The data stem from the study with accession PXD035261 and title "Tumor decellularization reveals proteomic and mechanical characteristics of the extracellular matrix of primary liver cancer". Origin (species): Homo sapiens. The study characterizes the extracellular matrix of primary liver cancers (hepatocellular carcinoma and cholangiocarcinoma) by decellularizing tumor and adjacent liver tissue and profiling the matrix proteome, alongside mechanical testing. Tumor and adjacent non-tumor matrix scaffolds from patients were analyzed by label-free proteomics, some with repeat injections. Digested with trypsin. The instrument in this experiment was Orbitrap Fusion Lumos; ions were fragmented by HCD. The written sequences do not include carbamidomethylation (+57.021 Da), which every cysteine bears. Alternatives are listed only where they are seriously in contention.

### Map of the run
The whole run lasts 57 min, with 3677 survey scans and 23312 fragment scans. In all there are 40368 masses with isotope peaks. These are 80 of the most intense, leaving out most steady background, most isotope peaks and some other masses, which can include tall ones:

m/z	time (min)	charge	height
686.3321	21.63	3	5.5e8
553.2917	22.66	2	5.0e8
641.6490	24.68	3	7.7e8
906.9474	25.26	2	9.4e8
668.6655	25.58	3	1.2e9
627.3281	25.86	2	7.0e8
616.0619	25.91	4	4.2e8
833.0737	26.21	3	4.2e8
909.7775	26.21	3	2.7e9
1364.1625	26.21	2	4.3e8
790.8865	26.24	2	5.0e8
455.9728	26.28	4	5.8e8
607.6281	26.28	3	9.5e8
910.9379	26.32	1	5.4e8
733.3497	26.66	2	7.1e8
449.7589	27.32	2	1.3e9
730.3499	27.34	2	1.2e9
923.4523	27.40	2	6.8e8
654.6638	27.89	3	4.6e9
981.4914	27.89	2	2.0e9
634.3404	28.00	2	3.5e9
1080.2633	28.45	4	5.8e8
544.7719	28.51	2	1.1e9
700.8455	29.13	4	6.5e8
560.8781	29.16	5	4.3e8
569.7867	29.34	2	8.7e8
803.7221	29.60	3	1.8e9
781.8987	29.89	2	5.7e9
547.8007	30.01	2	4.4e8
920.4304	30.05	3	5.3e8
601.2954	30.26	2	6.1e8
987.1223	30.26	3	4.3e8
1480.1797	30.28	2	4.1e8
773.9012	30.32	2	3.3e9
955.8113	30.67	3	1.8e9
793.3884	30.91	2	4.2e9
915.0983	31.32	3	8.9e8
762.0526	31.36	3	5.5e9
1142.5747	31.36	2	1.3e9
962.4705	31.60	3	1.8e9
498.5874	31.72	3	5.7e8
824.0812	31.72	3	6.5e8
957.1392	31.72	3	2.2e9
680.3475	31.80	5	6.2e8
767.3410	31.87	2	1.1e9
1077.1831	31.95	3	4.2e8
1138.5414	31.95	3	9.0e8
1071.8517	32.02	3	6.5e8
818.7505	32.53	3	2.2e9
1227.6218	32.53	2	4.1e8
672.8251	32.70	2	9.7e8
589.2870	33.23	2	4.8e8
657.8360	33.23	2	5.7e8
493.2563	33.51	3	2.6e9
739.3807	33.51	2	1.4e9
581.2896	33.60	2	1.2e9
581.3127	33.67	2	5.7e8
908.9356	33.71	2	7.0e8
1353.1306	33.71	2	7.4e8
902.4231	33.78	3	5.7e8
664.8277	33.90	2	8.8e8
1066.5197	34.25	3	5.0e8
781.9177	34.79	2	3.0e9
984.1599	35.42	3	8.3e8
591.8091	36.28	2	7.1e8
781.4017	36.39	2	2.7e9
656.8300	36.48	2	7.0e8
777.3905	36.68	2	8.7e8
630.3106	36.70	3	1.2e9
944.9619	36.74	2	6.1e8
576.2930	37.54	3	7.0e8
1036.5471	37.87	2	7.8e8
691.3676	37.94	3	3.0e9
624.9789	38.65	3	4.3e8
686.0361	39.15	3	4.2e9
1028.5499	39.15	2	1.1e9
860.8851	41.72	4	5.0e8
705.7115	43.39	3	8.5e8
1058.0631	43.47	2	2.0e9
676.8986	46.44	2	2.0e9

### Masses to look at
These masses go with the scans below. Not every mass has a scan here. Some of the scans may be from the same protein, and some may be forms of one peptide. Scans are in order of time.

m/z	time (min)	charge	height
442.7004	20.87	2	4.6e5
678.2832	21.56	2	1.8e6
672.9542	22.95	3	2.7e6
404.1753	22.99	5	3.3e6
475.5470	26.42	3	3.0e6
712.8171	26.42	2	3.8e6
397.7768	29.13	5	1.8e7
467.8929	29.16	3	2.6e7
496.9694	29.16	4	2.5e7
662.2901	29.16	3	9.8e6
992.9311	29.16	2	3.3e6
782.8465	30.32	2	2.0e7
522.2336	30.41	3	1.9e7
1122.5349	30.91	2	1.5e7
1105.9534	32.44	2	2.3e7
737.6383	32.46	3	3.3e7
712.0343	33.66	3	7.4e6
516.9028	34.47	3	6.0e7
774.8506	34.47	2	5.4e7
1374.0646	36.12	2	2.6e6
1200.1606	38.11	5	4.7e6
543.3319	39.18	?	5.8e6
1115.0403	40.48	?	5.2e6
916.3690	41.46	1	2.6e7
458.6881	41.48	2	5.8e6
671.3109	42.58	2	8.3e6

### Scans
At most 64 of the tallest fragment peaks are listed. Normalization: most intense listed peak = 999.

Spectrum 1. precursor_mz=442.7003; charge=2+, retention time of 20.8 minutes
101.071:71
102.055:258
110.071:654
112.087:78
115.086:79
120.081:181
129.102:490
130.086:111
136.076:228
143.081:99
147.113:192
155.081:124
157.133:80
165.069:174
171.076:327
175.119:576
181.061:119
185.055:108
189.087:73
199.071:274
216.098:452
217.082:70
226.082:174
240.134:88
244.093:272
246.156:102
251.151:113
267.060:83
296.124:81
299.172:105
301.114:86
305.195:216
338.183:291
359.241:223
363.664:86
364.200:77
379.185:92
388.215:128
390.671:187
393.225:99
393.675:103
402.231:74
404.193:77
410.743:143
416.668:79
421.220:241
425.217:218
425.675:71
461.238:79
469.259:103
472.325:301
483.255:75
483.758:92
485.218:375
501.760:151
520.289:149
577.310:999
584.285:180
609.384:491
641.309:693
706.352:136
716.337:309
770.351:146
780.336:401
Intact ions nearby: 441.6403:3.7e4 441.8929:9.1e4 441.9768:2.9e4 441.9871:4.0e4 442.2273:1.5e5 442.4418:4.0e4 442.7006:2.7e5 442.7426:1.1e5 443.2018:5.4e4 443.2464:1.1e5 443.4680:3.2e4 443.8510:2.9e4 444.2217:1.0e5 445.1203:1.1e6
Candidate sequences:
1. NEGVM(+15.99)YR - high, 99%
From: Fibronectin (FN1, P02751)
Annotated peaks: [(102.055, "imm. E"), (112.087, "imm. R-NH3"), (136.076, "imm. Y"), (175.119, "y1"), (216.098, "a2"), (226.082, "b2-H2O"), (244.093, "b2"), (301.114, "b3"), (338.183, "y2"), (421.220, "y3-CH4SO"), (485.218, "y3"), (520.289, "y4-CH4SO"), (577.310, "y5-CH4SO"), (584.285, "y4"), (641.309, "y5"), (706.352, "y6-CH4SO"), (770.351, "y6")]

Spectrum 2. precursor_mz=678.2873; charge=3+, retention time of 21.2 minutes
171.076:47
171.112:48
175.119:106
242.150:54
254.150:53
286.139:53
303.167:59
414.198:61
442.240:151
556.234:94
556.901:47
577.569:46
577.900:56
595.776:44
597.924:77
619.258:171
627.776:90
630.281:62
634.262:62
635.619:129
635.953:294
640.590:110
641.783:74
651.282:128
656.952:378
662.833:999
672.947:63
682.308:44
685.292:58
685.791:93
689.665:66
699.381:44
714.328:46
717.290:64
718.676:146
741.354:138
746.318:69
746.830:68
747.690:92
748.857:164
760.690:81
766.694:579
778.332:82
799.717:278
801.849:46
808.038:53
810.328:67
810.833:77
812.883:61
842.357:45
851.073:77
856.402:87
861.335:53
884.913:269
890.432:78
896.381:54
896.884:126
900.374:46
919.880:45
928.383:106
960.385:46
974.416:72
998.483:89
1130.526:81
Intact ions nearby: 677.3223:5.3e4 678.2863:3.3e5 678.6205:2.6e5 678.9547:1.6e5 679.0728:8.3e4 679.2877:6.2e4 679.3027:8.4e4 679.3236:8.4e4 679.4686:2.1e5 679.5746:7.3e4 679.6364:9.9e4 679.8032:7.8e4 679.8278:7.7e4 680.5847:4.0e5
Candidate sequences:
1. IGDQWDKQHDM(+15.99)GHM(+31.99)MR - very low, 20%
2. IGDQWDKQHDM(+15.99)GHMM(+31.99)R - very low, 15%
3. none of these - medium, 65%
The fragments leave the site open.
From: Fibronectin (FN1, P02751), if the peptide is right
Annotated peaks for the leading candidate: [(171.112, "b2"), (175.119, "y1"), (286.139, "b3"), (414.198, "b4"), (640.590, "y15^3"), (656.952, "prec-CH4SO^3"), (685.292, "y11-CH4SO^2"), (685.791, "b11^2"), (717.290, "y11^2"), (778.332, "y12-CH4SO^2"), (810.328, "y12^2"), (810.833, "y12^2 iso1"), (861.335, "y7-CH4SO"), (928.383, "y15-CH4SO^2"), (960.385, "y15^2")]

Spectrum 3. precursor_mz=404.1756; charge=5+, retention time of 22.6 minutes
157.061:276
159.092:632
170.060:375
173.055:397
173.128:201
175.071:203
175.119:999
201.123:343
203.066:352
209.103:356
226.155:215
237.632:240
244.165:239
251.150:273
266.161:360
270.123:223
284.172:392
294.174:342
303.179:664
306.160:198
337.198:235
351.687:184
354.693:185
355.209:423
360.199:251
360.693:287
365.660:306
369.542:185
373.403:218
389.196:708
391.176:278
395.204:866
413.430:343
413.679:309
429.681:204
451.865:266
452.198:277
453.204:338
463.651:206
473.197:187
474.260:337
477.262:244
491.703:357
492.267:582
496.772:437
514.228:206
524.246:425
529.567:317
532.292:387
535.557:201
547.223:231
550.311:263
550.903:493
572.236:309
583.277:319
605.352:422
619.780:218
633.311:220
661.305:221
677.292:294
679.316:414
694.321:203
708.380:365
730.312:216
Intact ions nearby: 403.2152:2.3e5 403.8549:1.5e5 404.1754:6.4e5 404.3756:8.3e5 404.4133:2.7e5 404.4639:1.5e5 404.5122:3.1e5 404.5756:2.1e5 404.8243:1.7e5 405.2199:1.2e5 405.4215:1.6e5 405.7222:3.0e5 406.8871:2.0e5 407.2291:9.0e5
Candidate sequences:
1. IGDQWDKQHDM(+15.99)GHM(+15.99)MR - medium, 75%
2. IGDQWDKQHDM(+15.99)GHMM(+15.99)R - very low, 10%
3. none of these - very low, 15%
The fragments leave the site open.
From: Fibronectin (FN1, P02751)
Annotated peaks for the leading candidate: [(159.092, "imm. W"), (175.119, "y1"), (306.160, "y2"), (389.196, "y3-CH4SO"), (453.204, "y3"), (473.197, "y11^3"), (583.277, "y5-CH4SO"), (677.292, "b11-NH3^2"), (730.312, "y6-CH4SO")]

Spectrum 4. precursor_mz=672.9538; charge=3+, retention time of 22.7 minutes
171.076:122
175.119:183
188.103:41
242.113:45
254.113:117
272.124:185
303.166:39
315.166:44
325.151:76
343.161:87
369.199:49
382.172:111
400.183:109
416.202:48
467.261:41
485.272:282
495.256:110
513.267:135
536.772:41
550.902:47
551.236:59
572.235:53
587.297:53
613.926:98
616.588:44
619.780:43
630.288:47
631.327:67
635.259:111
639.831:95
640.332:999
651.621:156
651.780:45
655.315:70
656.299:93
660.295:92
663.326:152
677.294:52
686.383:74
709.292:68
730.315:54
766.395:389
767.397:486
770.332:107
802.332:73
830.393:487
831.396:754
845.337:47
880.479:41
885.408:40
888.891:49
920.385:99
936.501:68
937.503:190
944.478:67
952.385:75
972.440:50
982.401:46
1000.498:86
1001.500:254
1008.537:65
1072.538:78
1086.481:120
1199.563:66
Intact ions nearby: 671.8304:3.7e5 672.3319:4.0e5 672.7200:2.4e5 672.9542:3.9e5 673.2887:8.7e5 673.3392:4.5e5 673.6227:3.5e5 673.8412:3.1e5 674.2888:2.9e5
Candidate sequences:
1. IGDQWDKQHDM(+15.99)GHM(+15.99)MR - low, 40%
2. IGDQWDKQHDM(+15.99)GHMM(+15.99)R - very low, 35%
3. IGDQWDKQHDMGHM(+15.99)M(+15.99)R - very low, 15%
The fragments leave the site open.
From: Fibronectin (FN1, P02751)
Annotated peaks for the leading candidate: [(175.119, "y1"), (619.780, "y10-CH4SO^2"), (635.259, "y15^3"), (651.621, "prec-CH4SO^3"), (651.780, "y10^2"), (677.294, "y11-CH4SO^2"), (709.292, "y11^2"), (730.315, "y6-CH4SO"), (770.332, "y12-CH4SO^2"), (802.332, "y12^2"), (845.337, "y7-CH4SO"), (920.385, "y15-CH4SO^2"), (952.385, "y15^2"), (982.401, "y8-CH4SO")]

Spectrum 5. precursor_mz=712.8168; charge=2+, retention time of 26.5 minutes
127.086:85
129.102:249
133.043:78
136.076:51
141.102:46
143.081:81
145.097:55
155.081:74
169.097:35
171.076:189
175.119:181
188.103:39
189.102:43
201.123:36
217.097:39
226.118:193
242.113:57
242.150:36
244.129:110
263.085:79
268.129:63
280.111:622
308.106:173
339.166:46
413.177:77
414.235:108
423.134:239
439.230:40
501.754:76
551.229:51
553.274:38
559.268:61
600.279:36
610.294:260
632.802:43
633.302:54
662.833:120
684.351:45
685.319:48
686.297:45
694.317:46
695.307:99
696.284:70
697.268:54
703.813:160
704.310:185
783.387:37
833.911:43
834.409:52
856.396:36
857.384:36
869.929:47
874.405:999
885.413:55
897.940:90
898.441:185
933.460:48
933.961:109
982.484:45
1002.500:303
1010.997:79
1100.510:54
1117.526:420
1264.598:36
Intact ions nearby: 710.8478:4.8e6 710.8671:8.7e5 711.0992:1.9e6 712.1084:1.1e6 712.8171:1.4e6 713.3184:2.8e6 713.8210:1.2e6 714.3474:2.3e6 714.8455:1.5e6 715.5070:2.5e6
Candidate sequences:
1. CFDKYTGNTYR - high, 99%
From: Fibronectin (FN1, P02751)
Annotated peaks: [(133.043, "a1"), (136.076, "imm. Y"), (175.119, "y1"), (244.129, "int(DK)"), (280.111, "a2"), (308.106, "b2"), (423.134, "b3"), (439.230, "y3"), (501.754, "y8^2"), (551.229, "b4"), (553.274, "y4"), (559.268, "y9^2"), (610.294, "y5"), (632.802, "y10^2"), (633.302, "y10^2 iso1"), (694.317, "y6-NH3"), (696.284, "b5-H2O"), (697.268, "b5-NH3"), (703.813, "prec-H2O^2"), (704.310, "prec-NH3^2"), (856.396, "y7-H2O"), (857.384, "y7-NH3"), (874.405, "y7"), (1002.500, "y8"), (1100.510, "y9-NH3"), (1117.526, "y9"), (1264.598, "y10")]

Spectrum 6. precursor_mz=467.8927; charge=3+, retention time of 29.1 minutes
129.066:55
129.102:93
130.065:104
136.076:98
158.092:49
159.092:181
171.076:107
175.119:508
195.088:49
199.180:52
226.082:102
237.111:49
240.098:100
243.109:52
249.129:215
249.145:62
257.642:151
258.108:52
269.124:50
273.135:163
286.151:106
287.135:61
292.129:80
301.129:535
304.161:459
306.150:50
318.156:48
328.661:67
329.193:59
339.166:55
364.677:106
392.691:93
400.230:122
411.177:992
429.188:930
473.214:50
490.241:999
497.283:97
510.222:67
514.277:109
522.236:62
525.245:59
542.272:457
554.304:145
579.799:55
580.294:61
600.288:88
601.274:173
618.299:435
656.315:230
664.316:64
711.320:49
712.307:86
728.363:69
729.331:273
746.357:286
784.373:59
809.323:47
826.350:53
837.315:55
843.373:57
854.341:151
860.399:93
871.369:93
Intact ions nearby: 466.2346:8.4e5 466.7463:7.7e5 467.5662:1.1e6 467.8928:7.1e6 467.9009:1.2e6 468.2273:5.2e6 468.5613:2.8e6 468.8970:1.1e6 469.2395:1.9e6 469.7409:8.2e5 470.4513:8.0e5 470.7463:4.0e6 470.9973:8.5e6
Candidate sequences:
1. HYQINQQWER - high, 99%
From: Fibronectin (FN1, P02751)
Annotated peaks: [(136.076, "imm. Y"), (158.092, "y1-NH3"), (159.092, "imm. W"), (175.119, "y1"), (237.111, "y3-NH3^2"), (243.109, "int(NQ)"), (273.135, "a2"), (286.151, "y2-H2O"), (287.135, "y2-NH3"), (292.129, "int(YQ)"), (301.129, "b2"), (304.161, "y2"), (328.661, "b5^2"), (364.677, "y5-H2O^2"), (392.691, "b6^2"), (411.177, "b3-H2O"), (429.188, "b3"), (473.214, "y3-NH3"), (490.241, "y3"), (514.277, "a4"), (525.245, "b4-NH3"), (542.272, "b4"), (600.288, "y4-H2O"), (601.274, "y4-NH3"), (618.299, "y4"), (656.315, "b5"), (729.331, "y5-NH3"), (746.357, "y5"), (784.373, "b6"), (843.373, "y6-NH3"), (860.399, "y6")]

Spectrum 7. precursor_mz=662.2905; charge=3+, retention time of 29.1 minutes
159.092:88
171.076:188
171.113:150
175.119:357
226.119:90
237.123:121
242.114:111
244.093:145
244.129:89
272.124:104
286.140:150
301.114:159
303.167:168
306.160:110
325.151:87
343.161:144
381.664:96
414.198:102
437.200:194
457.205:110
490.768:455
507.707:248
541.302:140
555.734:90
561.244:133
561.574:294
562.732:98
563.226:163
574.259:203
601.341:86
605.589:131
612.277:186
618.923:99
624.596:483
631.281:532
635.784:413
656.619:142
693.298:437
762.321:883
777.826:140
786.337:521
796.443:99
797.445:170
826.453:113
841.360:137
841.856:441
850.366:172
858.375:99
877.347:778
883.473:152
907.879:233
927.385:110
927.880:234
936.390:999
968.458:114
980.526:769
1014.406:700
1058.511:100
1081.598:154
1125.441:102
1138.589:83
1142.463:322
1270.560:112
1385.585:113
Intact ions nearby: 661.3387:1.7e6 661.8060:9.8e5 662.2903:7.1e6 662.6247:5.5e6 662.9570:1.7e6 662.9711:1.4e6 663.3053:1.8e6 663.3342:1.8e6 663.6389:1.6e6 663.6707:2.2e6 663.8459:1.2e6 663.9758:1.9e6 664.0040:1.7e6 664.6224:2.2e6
Candidate sequences:
1. IGDQWDKQHDMGHMMR - high, 99%
From: Fibronectin (FN1, P02751)
Annotated peaks: [(159.092, "imm. W"), (171.113, "b2"), (175.119, "y1"), (244.093, "int(DQ)"), (244.129, "int(DK)"), (286.140, "b3"), (301.114, "int(GDQ)"), (306.160, "y2"), (381.664, "y6^2"), (414.198, "b4"), (437.200, "y3"), (507.707, "y8^2"), (562.732, "y9-H2O^2"), (563.226, "y9-NH3^2"), (574.259, "y4"), (605.589, "y14^3"), (612.277, "b10^2"), (624.596, "y15^3"), (631.281, "y5"), (635.784, "y10^2"), (656.619, "prec-NH3^3"), (693.298, "y11^2"), (762.321, "y6"), (777.826, "y12-NH3^2"), (786.337, "y12^2"), (841.360, "y13-H2O^2"), (841.856, "y13-NH3^2"), (850.366, "y13^2"), (877.347, "y7"), (907.879, "y14^2"), (927.385, "y15-H2O^2"), (927.880, "y15-NH3^2"), (936.390, "y15^2"), (1014.406, "y8"), (1125.441, "y9-NH3"), (1142.463, "y9"), (1270.560, "y10"), (1385.585, "y11")]

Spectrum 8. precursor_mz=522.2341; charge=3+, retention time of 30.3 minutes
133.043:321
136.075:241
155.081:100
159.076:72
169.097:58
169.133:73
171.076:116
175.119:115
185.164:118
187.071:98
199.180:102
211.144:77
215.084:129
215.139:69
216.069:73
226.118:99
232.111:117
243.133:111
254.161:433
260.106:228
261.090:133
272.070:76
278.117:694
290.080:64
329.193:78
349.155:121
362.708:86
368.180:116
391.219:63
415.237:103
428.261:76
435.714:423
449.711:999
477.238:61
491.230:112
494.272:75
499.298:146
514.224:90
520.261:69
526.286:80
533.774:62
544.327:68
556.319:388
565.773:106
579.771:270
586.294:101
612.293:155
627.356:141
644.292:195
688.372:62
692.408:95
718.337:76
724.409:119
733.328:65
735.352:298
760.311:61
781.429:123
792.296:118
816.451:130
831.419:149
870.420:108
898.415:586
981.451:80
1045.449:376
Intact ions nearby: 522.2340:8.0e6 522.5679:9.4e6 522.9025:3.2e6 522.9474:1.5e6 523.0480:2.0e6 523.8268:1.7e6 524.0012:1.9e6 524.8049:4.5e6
Candidate sequences:
1. RPHETGGYM(+15.99)LECV - high, 99%
From: Fibronectin (FN1, P02751)
Annotated peaks: [(133.043, "imm. C(cam)"), (136.075, "imm. Y"), (159.076, "int(TG)"), (215.139, "int(LE-CO)"), (243.133, "int(LE)"), (254.161, "b2"), (260.106, "y2-H2O"), (272.070, "int(EC-H2O)"), (278.117, "y2"), (290.080, "int(EC)"), (368.180, "b7^2"), (391.219, "b3"), (449.711, "b8^2"), (514.224, "b9-H2O^2"), (520.261, "b4"), (579.771, "b10^2"), (644.292, "b11^2"), (735.352, "b7"), (870.420, "a8"), (898.415, "b8"), (981.451, "b9-CH4SO"), (1045.449, "b9")]

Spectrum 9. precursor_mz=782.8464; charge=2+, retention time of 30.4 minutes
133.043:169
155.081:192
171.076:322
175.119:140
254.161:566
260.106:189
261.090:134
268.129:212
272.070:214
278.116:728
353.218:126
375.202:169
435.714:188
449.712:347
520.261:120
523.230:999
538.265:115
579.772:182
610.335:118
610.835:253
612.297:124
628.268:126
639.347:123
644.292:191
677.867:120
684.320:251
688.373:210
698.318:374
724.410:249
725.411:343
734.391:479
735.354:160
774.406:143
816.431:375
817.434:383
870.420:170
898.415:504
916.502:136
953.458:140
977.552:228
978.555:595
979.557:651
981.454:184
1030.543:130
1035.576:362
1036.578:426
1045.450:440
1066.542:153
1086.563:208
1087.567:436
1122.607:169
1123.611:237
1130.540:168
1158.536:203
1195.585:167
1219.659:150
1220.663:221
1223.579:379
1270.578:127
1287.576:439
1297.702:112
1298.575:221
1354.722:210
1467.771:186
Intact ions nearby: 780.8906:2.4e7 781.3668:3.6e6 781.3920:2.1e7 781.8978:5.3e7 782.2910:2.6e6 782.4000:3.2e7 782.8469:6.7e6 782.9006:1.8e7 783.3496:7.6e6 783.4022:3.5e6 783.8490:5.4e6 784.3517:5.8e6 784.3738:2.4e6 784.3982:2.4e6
Same neutral mass as scan 8, in a different charge state and at about the same time. The peaks in common include that scan's b4, b7, b8, b8^2, b9, b10^2, b11^2 and y2.
Candidate sequences:
1. RPHETGGYM(+15.99)LECV - high, 99%
From: Fibronectin (FN1, P02751)
Annotated peaks: [(133.043, "imm. C(cam)"), (254.161, "b2"), (260.106, "y2-H2O"), (278.116, "y2"), (449.712, "b8^2"), (520.261, "b4"), (523.230, "b9^2"), (579.772, "b10^2"), (644.292, "b11^2"), (735.354, "b7"), (870.420, "a8"), (898.415, "b8"), (981.454, "b9-CH4SO"), (1045.450, "b9"), (1130.540, "a10"), (1158.536, "b10"), (1223.579, "b11-CH4SO"), (1287.576, "b11")]

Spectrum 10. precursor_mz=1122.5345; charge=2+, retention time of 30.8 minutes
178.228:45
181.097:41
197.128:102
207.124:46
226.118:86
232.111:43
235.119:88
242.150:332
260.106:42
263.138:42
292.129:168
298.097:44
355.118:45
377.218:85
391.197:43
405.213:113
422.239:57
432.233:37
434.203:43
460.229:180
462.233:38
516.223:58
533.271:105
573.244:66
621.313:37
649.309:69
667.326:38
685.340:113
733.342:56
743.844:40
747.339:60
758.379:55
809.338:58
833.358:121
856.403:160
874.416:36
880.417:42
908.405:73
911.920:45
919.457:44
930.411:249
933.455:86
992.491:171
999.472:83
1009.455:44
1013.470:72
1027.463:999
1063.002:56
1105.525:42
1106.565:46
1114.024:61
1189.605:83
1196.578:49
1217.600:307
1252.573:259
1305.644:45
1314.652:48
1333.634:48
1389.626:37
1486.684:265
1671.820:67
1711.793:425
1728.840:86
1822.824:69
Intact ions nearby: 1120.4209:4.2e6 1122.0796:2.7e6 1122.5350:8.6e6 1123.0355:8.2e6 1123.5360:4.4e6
Candidate sequences:
1. AAVYQPQPHPQPPPYGHCVT - high, 99%
From: Fibronectin (FN1, P02751)
Annotated peaks: [(207.124, "int(PH-CO)"), (226.118, "int(QP)"), (232.111, "int(CV-CO)"), (235.119, "int(PH)"), (242.150, "b3"), (260.106, "int(CV)"), (263.138, "int(VY)"), (292.129, "int(YQ)"), (298.097, "int(HC)"), (355.118, "int(GHC)"), (377.218, "a4"), (391.197, "int(VYQ)"), (405.213, "b4"), (460.229, "int(PQPH)"), (462.233, "int(AVYQ)"), (516.223, "y4"), (533.271, "b5"), (573.244, "y5"), (649.309, "int(PPPYGH)"), (685.340, "int(PQPHPQ)"), (743.844, "y13^2"), (758.379, "b7"), (833.358, "y7"), (856.403, "y15^2"), (911.920, "y16-NH3^2"), (930.411, "y8"), (933.455, "b17^2"), (992.491, "b9"), (1009.455, "y9-H2O"), (1013.470, "b18^2"), (1027.463, "y9"), (1063.002, "b19^2"), (1114.024, "prec-NH3^2"), (1189.605, "a11"), (1217.600, "b11"), (1252.573, "y11"), (1314.652, "b12"), (1389.626, "y12"), (1486.684, "y13"), (1671.820, "b15"), (1711.793, "y15"), (1728.840, "b16"), (1822.824, "y16-NH3")]

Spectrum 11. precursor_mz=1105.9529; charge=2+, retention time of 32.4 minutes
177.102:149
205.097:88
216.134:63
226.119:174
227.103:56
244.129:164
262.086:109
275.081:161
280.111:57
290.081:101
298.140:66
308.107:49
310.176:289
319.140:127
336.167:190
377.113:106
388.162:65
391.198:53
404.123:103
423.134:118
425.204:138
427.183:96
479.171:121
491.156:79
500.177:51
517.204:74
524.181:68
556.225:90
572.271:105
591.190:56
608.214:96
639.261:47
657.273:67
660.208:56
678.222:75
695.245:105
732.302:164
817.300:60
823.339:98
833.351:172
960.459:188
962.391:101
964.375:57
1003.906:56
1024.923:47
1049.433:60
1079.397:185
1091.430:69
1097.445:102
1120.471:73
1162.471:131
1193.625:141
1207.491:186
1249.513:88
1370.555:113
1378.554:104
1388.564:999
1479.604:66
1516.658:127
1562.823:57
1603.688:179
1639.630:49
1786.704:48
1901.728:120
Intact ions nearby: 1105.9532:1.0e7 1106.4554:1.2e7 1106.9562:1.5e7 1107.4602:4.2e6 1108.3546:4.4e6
Candidate sequences:
1. GFNCESKPEAEETCFDKY - high, 99%
From: Fibronectin (FN1, P02751)
Annotated peaks: [(177.102, "a2"), (205.097, "b2"), (216.134, "int(SK)"), (227.103, "int(PE)"), (244.129, "int(DK)"), (262.086, "int(TC)"), (275.081, "int(NC)"), (280.111, "int(CF-CO)"), (290.081, "int(CE)"), (298.140, "int(PEA)"), (308.107, "int(CF)"), (310.176, "y2"), (319.140, "b3"), (377.113, "int(CES)"), (391.198, "int(FDK)"), (404.123, "int(NCE)"), (423.134, "int(CFD)"), (425.204, "y3"), (427.183, "int(PEAE)"), (479.171, "b4"), (491.156, "int(NCES)"), (524.181, "int(TCFD)"), (556.225, "int(PEAEE)"), (572.271, "y4"), (591.190, "b5-NH3"), (608.214, "b5"), (657.273, "int(PEAEET)"), (678.222, "b6-NH3"), (695.245, "b6"), (732.302, "y5"), (823.339, "b7"), (833.351, "y6"), (962.391, "y7"), (1003.906, "y16^2"), (1049.433, "b9"), (1091.430, "y8"), (1097.445, "prec-NH3^2"), (1120.471, "b10"), (1162.471, "y9"), (1249.513, "b11"), (1370.555, "y11-H2O"), (1378.554, "b12"), (1388.564, "y11"), (1479.604, "b13"), (1516.658, "y12"), (1603.688, "y13"), (1639.630, "b14"), (1786.704, "b15"), (1901.728, "b16")]

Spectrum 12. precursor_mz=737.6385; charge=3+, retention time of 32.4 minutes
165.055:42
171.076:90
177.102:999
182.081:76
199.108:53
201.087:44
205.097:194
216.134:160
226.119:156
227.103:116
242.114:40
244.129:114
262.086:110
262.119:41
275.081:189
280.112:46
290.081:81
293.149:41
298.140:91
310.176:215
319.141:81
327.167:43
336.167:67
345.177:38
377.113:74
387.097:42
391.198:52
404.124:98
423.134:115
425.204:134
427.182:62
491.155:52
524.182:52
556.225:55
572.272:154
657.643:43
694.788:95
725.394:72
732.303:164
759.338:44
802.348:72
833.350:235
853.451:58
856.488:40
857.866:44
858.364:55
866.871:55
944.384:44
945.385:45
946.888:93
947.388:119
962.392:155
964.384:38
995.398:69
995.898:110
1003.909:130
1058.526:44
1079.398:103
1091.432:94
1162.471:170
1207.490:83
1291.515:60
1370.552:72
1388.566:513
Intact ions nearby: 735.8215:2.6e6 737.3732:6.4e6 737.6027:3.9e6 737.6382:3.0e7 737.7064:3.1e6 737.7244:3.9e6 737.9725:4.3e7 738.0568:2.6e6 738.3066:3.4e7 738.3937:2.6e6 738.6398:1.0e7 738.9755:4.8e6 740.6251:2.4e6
The same neutral mass as scan 11, in a different charge state and at about the same time. Recurring here: that scan's y4, y5, y6, y7, y8, y9, y11 and y16^2.
Candidate sequences:
1. GFNCESKPEAEETCFDKY - high, 99%
From: Fibronectin (FN1, P02751)
Annotated peaks: [(177.102, "a2"), (182.081, "y1"), (199.108, "int(PE-CO)"), (201.087, "int(EA)"), (205.097, "b2"), (216.134, "int(SK)"), (227.103, "int(PE)"), (244.129, "int(DK)"), (262.086, "int(TC)"), (262.119, "int(FN)"), (275.081, "int(NC)"), (290.081, "int(CE)"), (293.149, "y2-NH3"), (298.140, "int(PEA)"), (310.176, "y2"), (319.141, "b3"), (327.167, "int(ESK-H2O)"), (345.177, "int(ESK)"), (377.113, "int(CES)"), (391.198, "int(FDK)"), (404.124, "int(NCE)"), (423.134, "int(CFD)"), (425.204, "y3"), (427.182, "int(PEAE)"), (491.155, "int(NCES)"), (524.182, "int(TCFD)"), (556.225, "int(PEAEE)"), (572.272, "y4"), (694.788, "y11^2"), (732.303, "y5"), (802.348, "y13^2"), (833.350, "y6"), (857.866, "y14-H2O^2"), (858.364, "y14-NH3^2"), (866.871, "y14^2"), (944.384, "y7-H2O"), (945.385, "y7-H2O iso1"), (946.888, "y15^2"), (947.388, "y15^2 iso1"), (962.392, "y7"), (995.398, "y16-NH3^2"), (995.898, "y16-NH3^2 iso1"), (1003.909, "y16^2"), (1091.432, "y8"), (1162.471, "y9"), (1291.515, "y10"), (1370.552, "y11-H2O"), (1388.566, "y11")]

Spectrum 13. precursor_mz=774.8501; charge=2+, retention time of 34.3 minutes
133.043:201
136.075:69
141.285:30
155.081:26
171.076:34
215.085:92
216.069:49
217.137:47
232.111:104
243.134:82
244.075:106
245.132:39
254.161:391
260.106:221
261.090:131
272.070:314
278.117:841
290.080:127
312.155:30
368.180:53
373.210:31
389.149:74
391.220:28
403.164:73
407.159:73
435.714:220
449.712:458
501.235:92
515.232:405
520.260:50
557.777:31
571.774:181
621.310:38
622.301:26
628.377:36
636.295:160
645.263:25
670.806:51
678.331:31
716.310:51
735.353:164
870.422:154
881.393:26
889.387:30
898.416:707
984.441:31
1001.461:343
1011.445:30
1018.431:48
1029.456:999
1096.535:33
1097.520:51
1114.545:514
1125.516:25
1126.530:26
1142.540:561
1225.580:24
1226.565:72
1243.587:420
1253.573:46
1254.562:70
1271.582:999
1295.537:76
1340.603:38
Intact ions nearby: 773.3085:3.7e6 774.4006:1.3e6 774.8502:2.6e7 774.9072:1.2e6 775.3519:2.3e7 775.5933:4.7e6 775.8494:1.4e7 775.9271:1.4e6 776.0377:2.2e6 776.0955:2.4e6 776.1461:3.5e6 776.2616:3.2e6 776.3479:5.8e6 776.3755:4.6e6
Relative to scan 9, this peptide measures about 15.99 Da lighter. The peaks in common include scan 9's b2, b4, b7, b8, b8^2 and y2. Shifted by that mass, divided by the ion's charge: scan 9's b9 to 1029.456, b9^2 to 515.232, b10 to 1142.540, b10^2 to 571.774, b11 to 1271.582.
Candidate sequences:
1. RPHETGGYMLECV - high, 99%
From: Fibronectin (FN1, P02751)
Annotated peaks: [(133.043, "imm. C(cam)"), (136.075, "imm. Y"), (217.137, "int(ML-CO)"), (243.134, "int(LE)"), (245.132, "int(ML)"), (254.161, "b2"), (260.106, "y2-H2O"), (272.070, "int(EC-H2O)"), (278.117, "y2"), (290.080, "int(EC)"), (368.180, "b7^2"), (373.210, "b3-H2O"), (389.149, "y3-H2O"), (391.220, "b3"), (403.164, "int(LEC)"), (407.159, "y3"), (449.712, "b8^2"), (515.232, "b9^2"), (520.260, "b4"), (571.774, "b10^2"), (621.310, "b5"), (636.295, "b11^2"), (678.331, "b6"), (716.310, "b12^2"), (735.353, "b7"), (870.422, "a8"), (881.393, "b8-NH3"), (898.416, "b8"), (1001.461, "a9"), (1011.445, "b9-H2O"), (1029.456, "b9"), (1114.545, "a10"), (1125.516, "b10-NH3"), (1142.540, "b10"), (1243.587, "a11"), (1253.573, "b11-H2O"), (1254.562, "b11-NH3"), (1271.582, "b11"), (1295.537, "y11")]

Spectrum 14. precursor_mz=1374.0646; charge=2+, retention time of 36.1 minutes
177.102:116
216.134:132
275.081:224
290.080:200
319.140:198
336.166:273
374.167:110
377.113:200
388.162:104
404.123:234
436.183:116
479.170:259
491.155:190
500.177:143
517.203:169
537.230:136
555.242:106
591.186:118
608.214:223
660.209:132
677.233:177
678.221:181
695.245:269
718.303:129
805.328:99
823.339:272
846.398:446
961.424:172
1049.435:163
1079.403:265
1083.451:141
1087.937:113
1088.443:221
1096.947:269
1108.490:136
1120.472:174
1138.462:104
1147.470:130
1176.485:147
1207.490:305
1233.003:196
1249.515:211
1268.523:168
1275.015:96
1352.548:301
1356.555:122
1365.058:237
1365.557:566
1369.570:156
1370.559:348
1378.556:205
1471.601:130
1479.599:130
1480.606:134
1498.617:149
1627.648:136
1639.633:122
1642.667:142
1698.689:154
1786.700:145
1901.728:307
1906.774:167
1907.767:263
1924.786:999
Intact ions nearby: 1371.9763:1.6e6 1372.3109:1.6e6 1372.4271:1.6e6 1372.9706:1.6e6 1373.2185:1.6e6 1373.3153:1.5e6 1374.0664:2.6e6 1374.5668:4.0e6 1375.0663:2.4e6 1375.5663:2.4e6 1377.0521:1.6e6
Against scan 12, the neutral mass is about 536.22 Da heavier. Shared peaks include scan 12's b3. Moved by the same mass: that scan's y1 to 718.303 (y6 here), y2 to 846.398 (y7 here), y3 to 961.424 (y8 here), y4 to 1108.490 (y9 here), y5 to 1268.523 (y10 here).
Candidate sequences:
1. GFNCESKPEAEETCFDKYTGNTY - high, 99%
From: Fibronectin (FN1, P02751)
Annotated peaks: [(177.102, "a2"), (216.134, "int(SK)"), (275.081, "int(NC)"), (290.080, "int(CE)"), (319.140, "b3"), (374.167, "int(TGNT)"), (377.113, "int(CES)"), (404.123, "int(NCE)"), (436.183, "y4-H2O"), (479.170, "b4"), (491.155, "int(NCES)"), (537.230, "y5-H2O"), (555.242, "y5"), (591.186, "b5-NH3"), (608.214, "b5"), (677.233, "b6-H2O"), (678.221, "b6-NH3"), (695.245, "b6"), (718.303, "y6"), (805.328, "b7-H2O"), (823.339, "b7"), (846.398, "y7"), (961.424, "y8"), (1049.435, "b9"), (1087.937, "b18-H2O^2"), (1088.443, "b18-NH3^2"), (1096.947, "b18^2"), (1108.490, "y9"), (1120.472, "b10"), (1138.462, "b19-H2O^2"), (1147.470, "b19^2"), (1233.003, "b21^2"), (1249.515, "b11"), (1268.523, "y10"), (1275.015, "b22-NH3^2"), (1352.548, "y11-NH3"), (1365.058, "prec-H2O^2"), (1365.557, "prec-NH3^2"), (1369.570, "y11"), (1378.556, "b12"), (1479.599, "b13"), (1480.606, "y12-H2O"), (1498.617, "y12"), (1627.648, "y13"), (1639.633, "b14"), (1698.689, "y14"), (1786.700, "b15"), (1901.728, "b16"), (1906.774, "y16-H2O"), (1907.767, "y16-NH3"), (1924.786, "y16")]

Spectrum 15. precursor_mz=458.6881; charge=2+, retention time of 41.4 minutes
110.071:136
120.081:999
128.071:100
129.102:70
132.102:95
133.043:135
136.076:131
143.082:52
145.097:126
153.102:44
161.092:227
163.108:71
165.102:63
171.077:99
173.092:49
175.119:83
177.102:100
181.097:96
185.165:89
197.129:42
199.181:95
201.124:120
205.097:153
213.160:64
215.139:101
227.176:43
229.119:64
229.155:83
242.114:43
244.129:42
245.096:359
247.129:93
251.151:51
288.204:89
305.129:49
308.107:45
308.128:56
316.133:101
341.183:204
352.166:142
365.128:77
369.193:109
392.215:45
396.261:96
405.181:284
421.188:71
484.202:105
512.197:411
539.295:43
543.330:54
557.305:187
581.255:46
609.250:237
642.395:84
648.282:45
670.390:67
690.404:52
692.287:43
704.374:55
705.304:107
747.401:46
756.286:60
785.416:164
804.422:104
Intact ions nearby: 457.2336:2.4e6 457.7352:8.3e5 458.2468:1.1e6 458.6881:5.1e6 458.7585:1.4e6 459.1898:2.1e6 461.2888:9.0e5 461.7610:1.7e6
Candidate sequences:
1. FGFCPM(+15.99)AA - fairly high, 95%
From: Fibronectin (FN1, P02751)
Annotated peaks: [(120.081, "imm. F"), (133.043, "imm. C(cam)"), (143.082, "y2-H2O"), (161.092, "y2"), (177.102, "a2"), (205.097, "b2"), (244.129, "y3-CH4SO"), (308.128, "y3"), (316.133, "int(PM(+15.99)A)"), (341.183, "y4-CH4SO"), (352.166, "b3"), (365.128, "int(GFC)"), (405.181, "y4"), (484.202, "a4"), (512.197, "b4"), (581.255, "a5"), (609.250, "b5"), (648.282, "y6-CH4SO"), (692.287, "b6-CH4SO"), (705.304, "y7-CH4SO"), (756.286, "b6")]

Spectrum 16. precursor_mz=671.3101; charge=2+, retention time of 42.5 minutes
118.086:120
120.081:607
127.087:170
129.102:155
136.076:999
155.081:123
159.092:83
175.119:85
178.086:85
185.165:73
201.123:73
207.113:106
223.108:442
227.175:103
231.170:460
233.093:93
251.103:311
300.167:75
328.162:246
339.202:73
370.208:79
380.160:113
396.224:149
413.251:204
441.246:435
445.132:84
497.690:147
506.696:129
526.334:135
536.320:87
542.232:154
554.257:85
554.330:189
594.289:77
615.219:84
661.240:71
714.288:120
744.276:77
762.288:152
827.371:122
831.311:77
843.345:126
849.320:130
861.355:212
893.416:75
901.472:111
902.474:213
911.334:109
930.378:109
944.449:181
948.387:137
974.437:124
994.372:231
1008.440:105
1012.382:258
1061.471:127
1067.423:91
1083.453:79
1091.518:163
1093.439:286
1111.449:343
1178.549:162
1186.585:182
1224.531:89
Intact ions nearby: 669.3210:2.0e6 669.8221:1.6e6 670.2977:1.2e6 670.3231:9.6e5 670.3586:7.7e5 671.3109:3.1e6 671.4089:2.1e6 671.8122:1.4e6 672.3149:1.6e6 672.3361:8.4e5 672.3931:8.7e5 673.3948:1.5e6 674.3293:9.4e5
Candidate sequences:
1. YSFCTDHTVLV - high, 99%
From: Fibronectin (FN1, P02751)
Annotated peaks: [(118.086, "y1"), (120.081, "imm. F"), (136.076, "imm. Y"), (201.123, "int(TV)"), (223.108, "a2"), (231.170, "y2"), (233.093, "b2-H2O"), (251.103, "b2"), (380.160, "b3-H2O"), (497.690, "b8-H2O^2"), (506.696, "b8^2"), (911.334, "b7"), (944.449, "y8"), (994.372, "b8-H2O"), (1012.382, "b8"), (1083.453, "a9"), (1091.518, "y9"), (1093.439, "b9-H2O"), (1111.449, "b9"), (1178.549, "y10"), (1224.531, "b10")]

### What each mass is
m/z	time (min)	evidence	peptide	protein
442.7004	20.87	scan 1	NEGVM(+15.99)YR	FN1
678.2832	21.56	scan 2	IGDQWDKQHDM(+15.99)GHM(+31.99)MR (only a guess)	FN1, if the peptide is right
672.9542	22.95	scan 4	IGDQWDKQHDM(+15.99)GHM(+15.99)MR (site uncertain)	FN1
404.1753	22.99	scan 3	IGDQWDKQHDM(+15.99)GHM(+15.99)MR (site uncertain)	FN1
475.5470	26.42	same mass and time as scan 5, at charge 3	CFDKYTGNTYR	FN1
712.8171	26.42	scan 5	CFDKYTGNTYR	FN1
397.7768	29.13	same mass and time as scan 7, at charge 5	IGDQWDKQHDMGHMMR	FN1
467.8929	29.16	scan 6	HYQINQQWER	FN1
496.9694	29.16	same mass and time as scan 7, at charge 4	IGDQWDKQHDMGHMMR	FN1
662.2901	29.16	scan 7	IGDQWDKQHDMGHMMR	FN1
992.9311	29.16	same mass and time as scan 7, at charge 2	IGDQWDKQHDMGHMMR	FN1
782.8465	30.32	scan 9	RPHETGGYM(+15.99)LECV	FN1
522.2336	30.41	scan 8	RPHETGGYM(+15.99)LECV	FN1
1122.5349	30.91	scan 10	AAVYQPQPHPQPPPYGHCVT	FN1
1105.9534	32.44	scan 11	GFNCESKPEAEETCFDKY	FN1
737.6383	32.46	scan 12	GFNCESKPEAEETCFDKY	FN1
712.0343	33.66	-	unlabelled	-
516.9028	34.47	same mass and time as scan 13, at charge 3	RPHETGGYMLECV	FN1
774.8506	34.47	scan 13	RPHETGGYMLECV	FN1
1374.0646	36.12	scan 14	GFNCESKPEAEETCFDKYTGNTY	FN1
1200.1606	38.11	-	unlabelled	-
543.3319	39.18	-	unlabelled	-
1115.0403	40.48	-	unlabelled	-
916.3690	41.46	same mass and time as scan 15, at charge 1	FGFCPM(+15.99)AA	FN1
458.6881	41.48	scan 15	FGFCPM(+15.99)AA	FN1
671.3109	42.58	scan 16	YSFCTDHTVLV	FN1

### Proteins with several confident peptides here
- Scans 1, 3, 4, 5, 6, 7, 8, 9, 10, 11, 12, 13, 14, 15 and 16: 10 peptides of Fibronectin (FN1, P02751). These scans cover residues 58-67, 84-107, 156-168, 291-310, 398-408, 458-465 and 473-495 of its 2477 residues. Scan 2 may belong here too.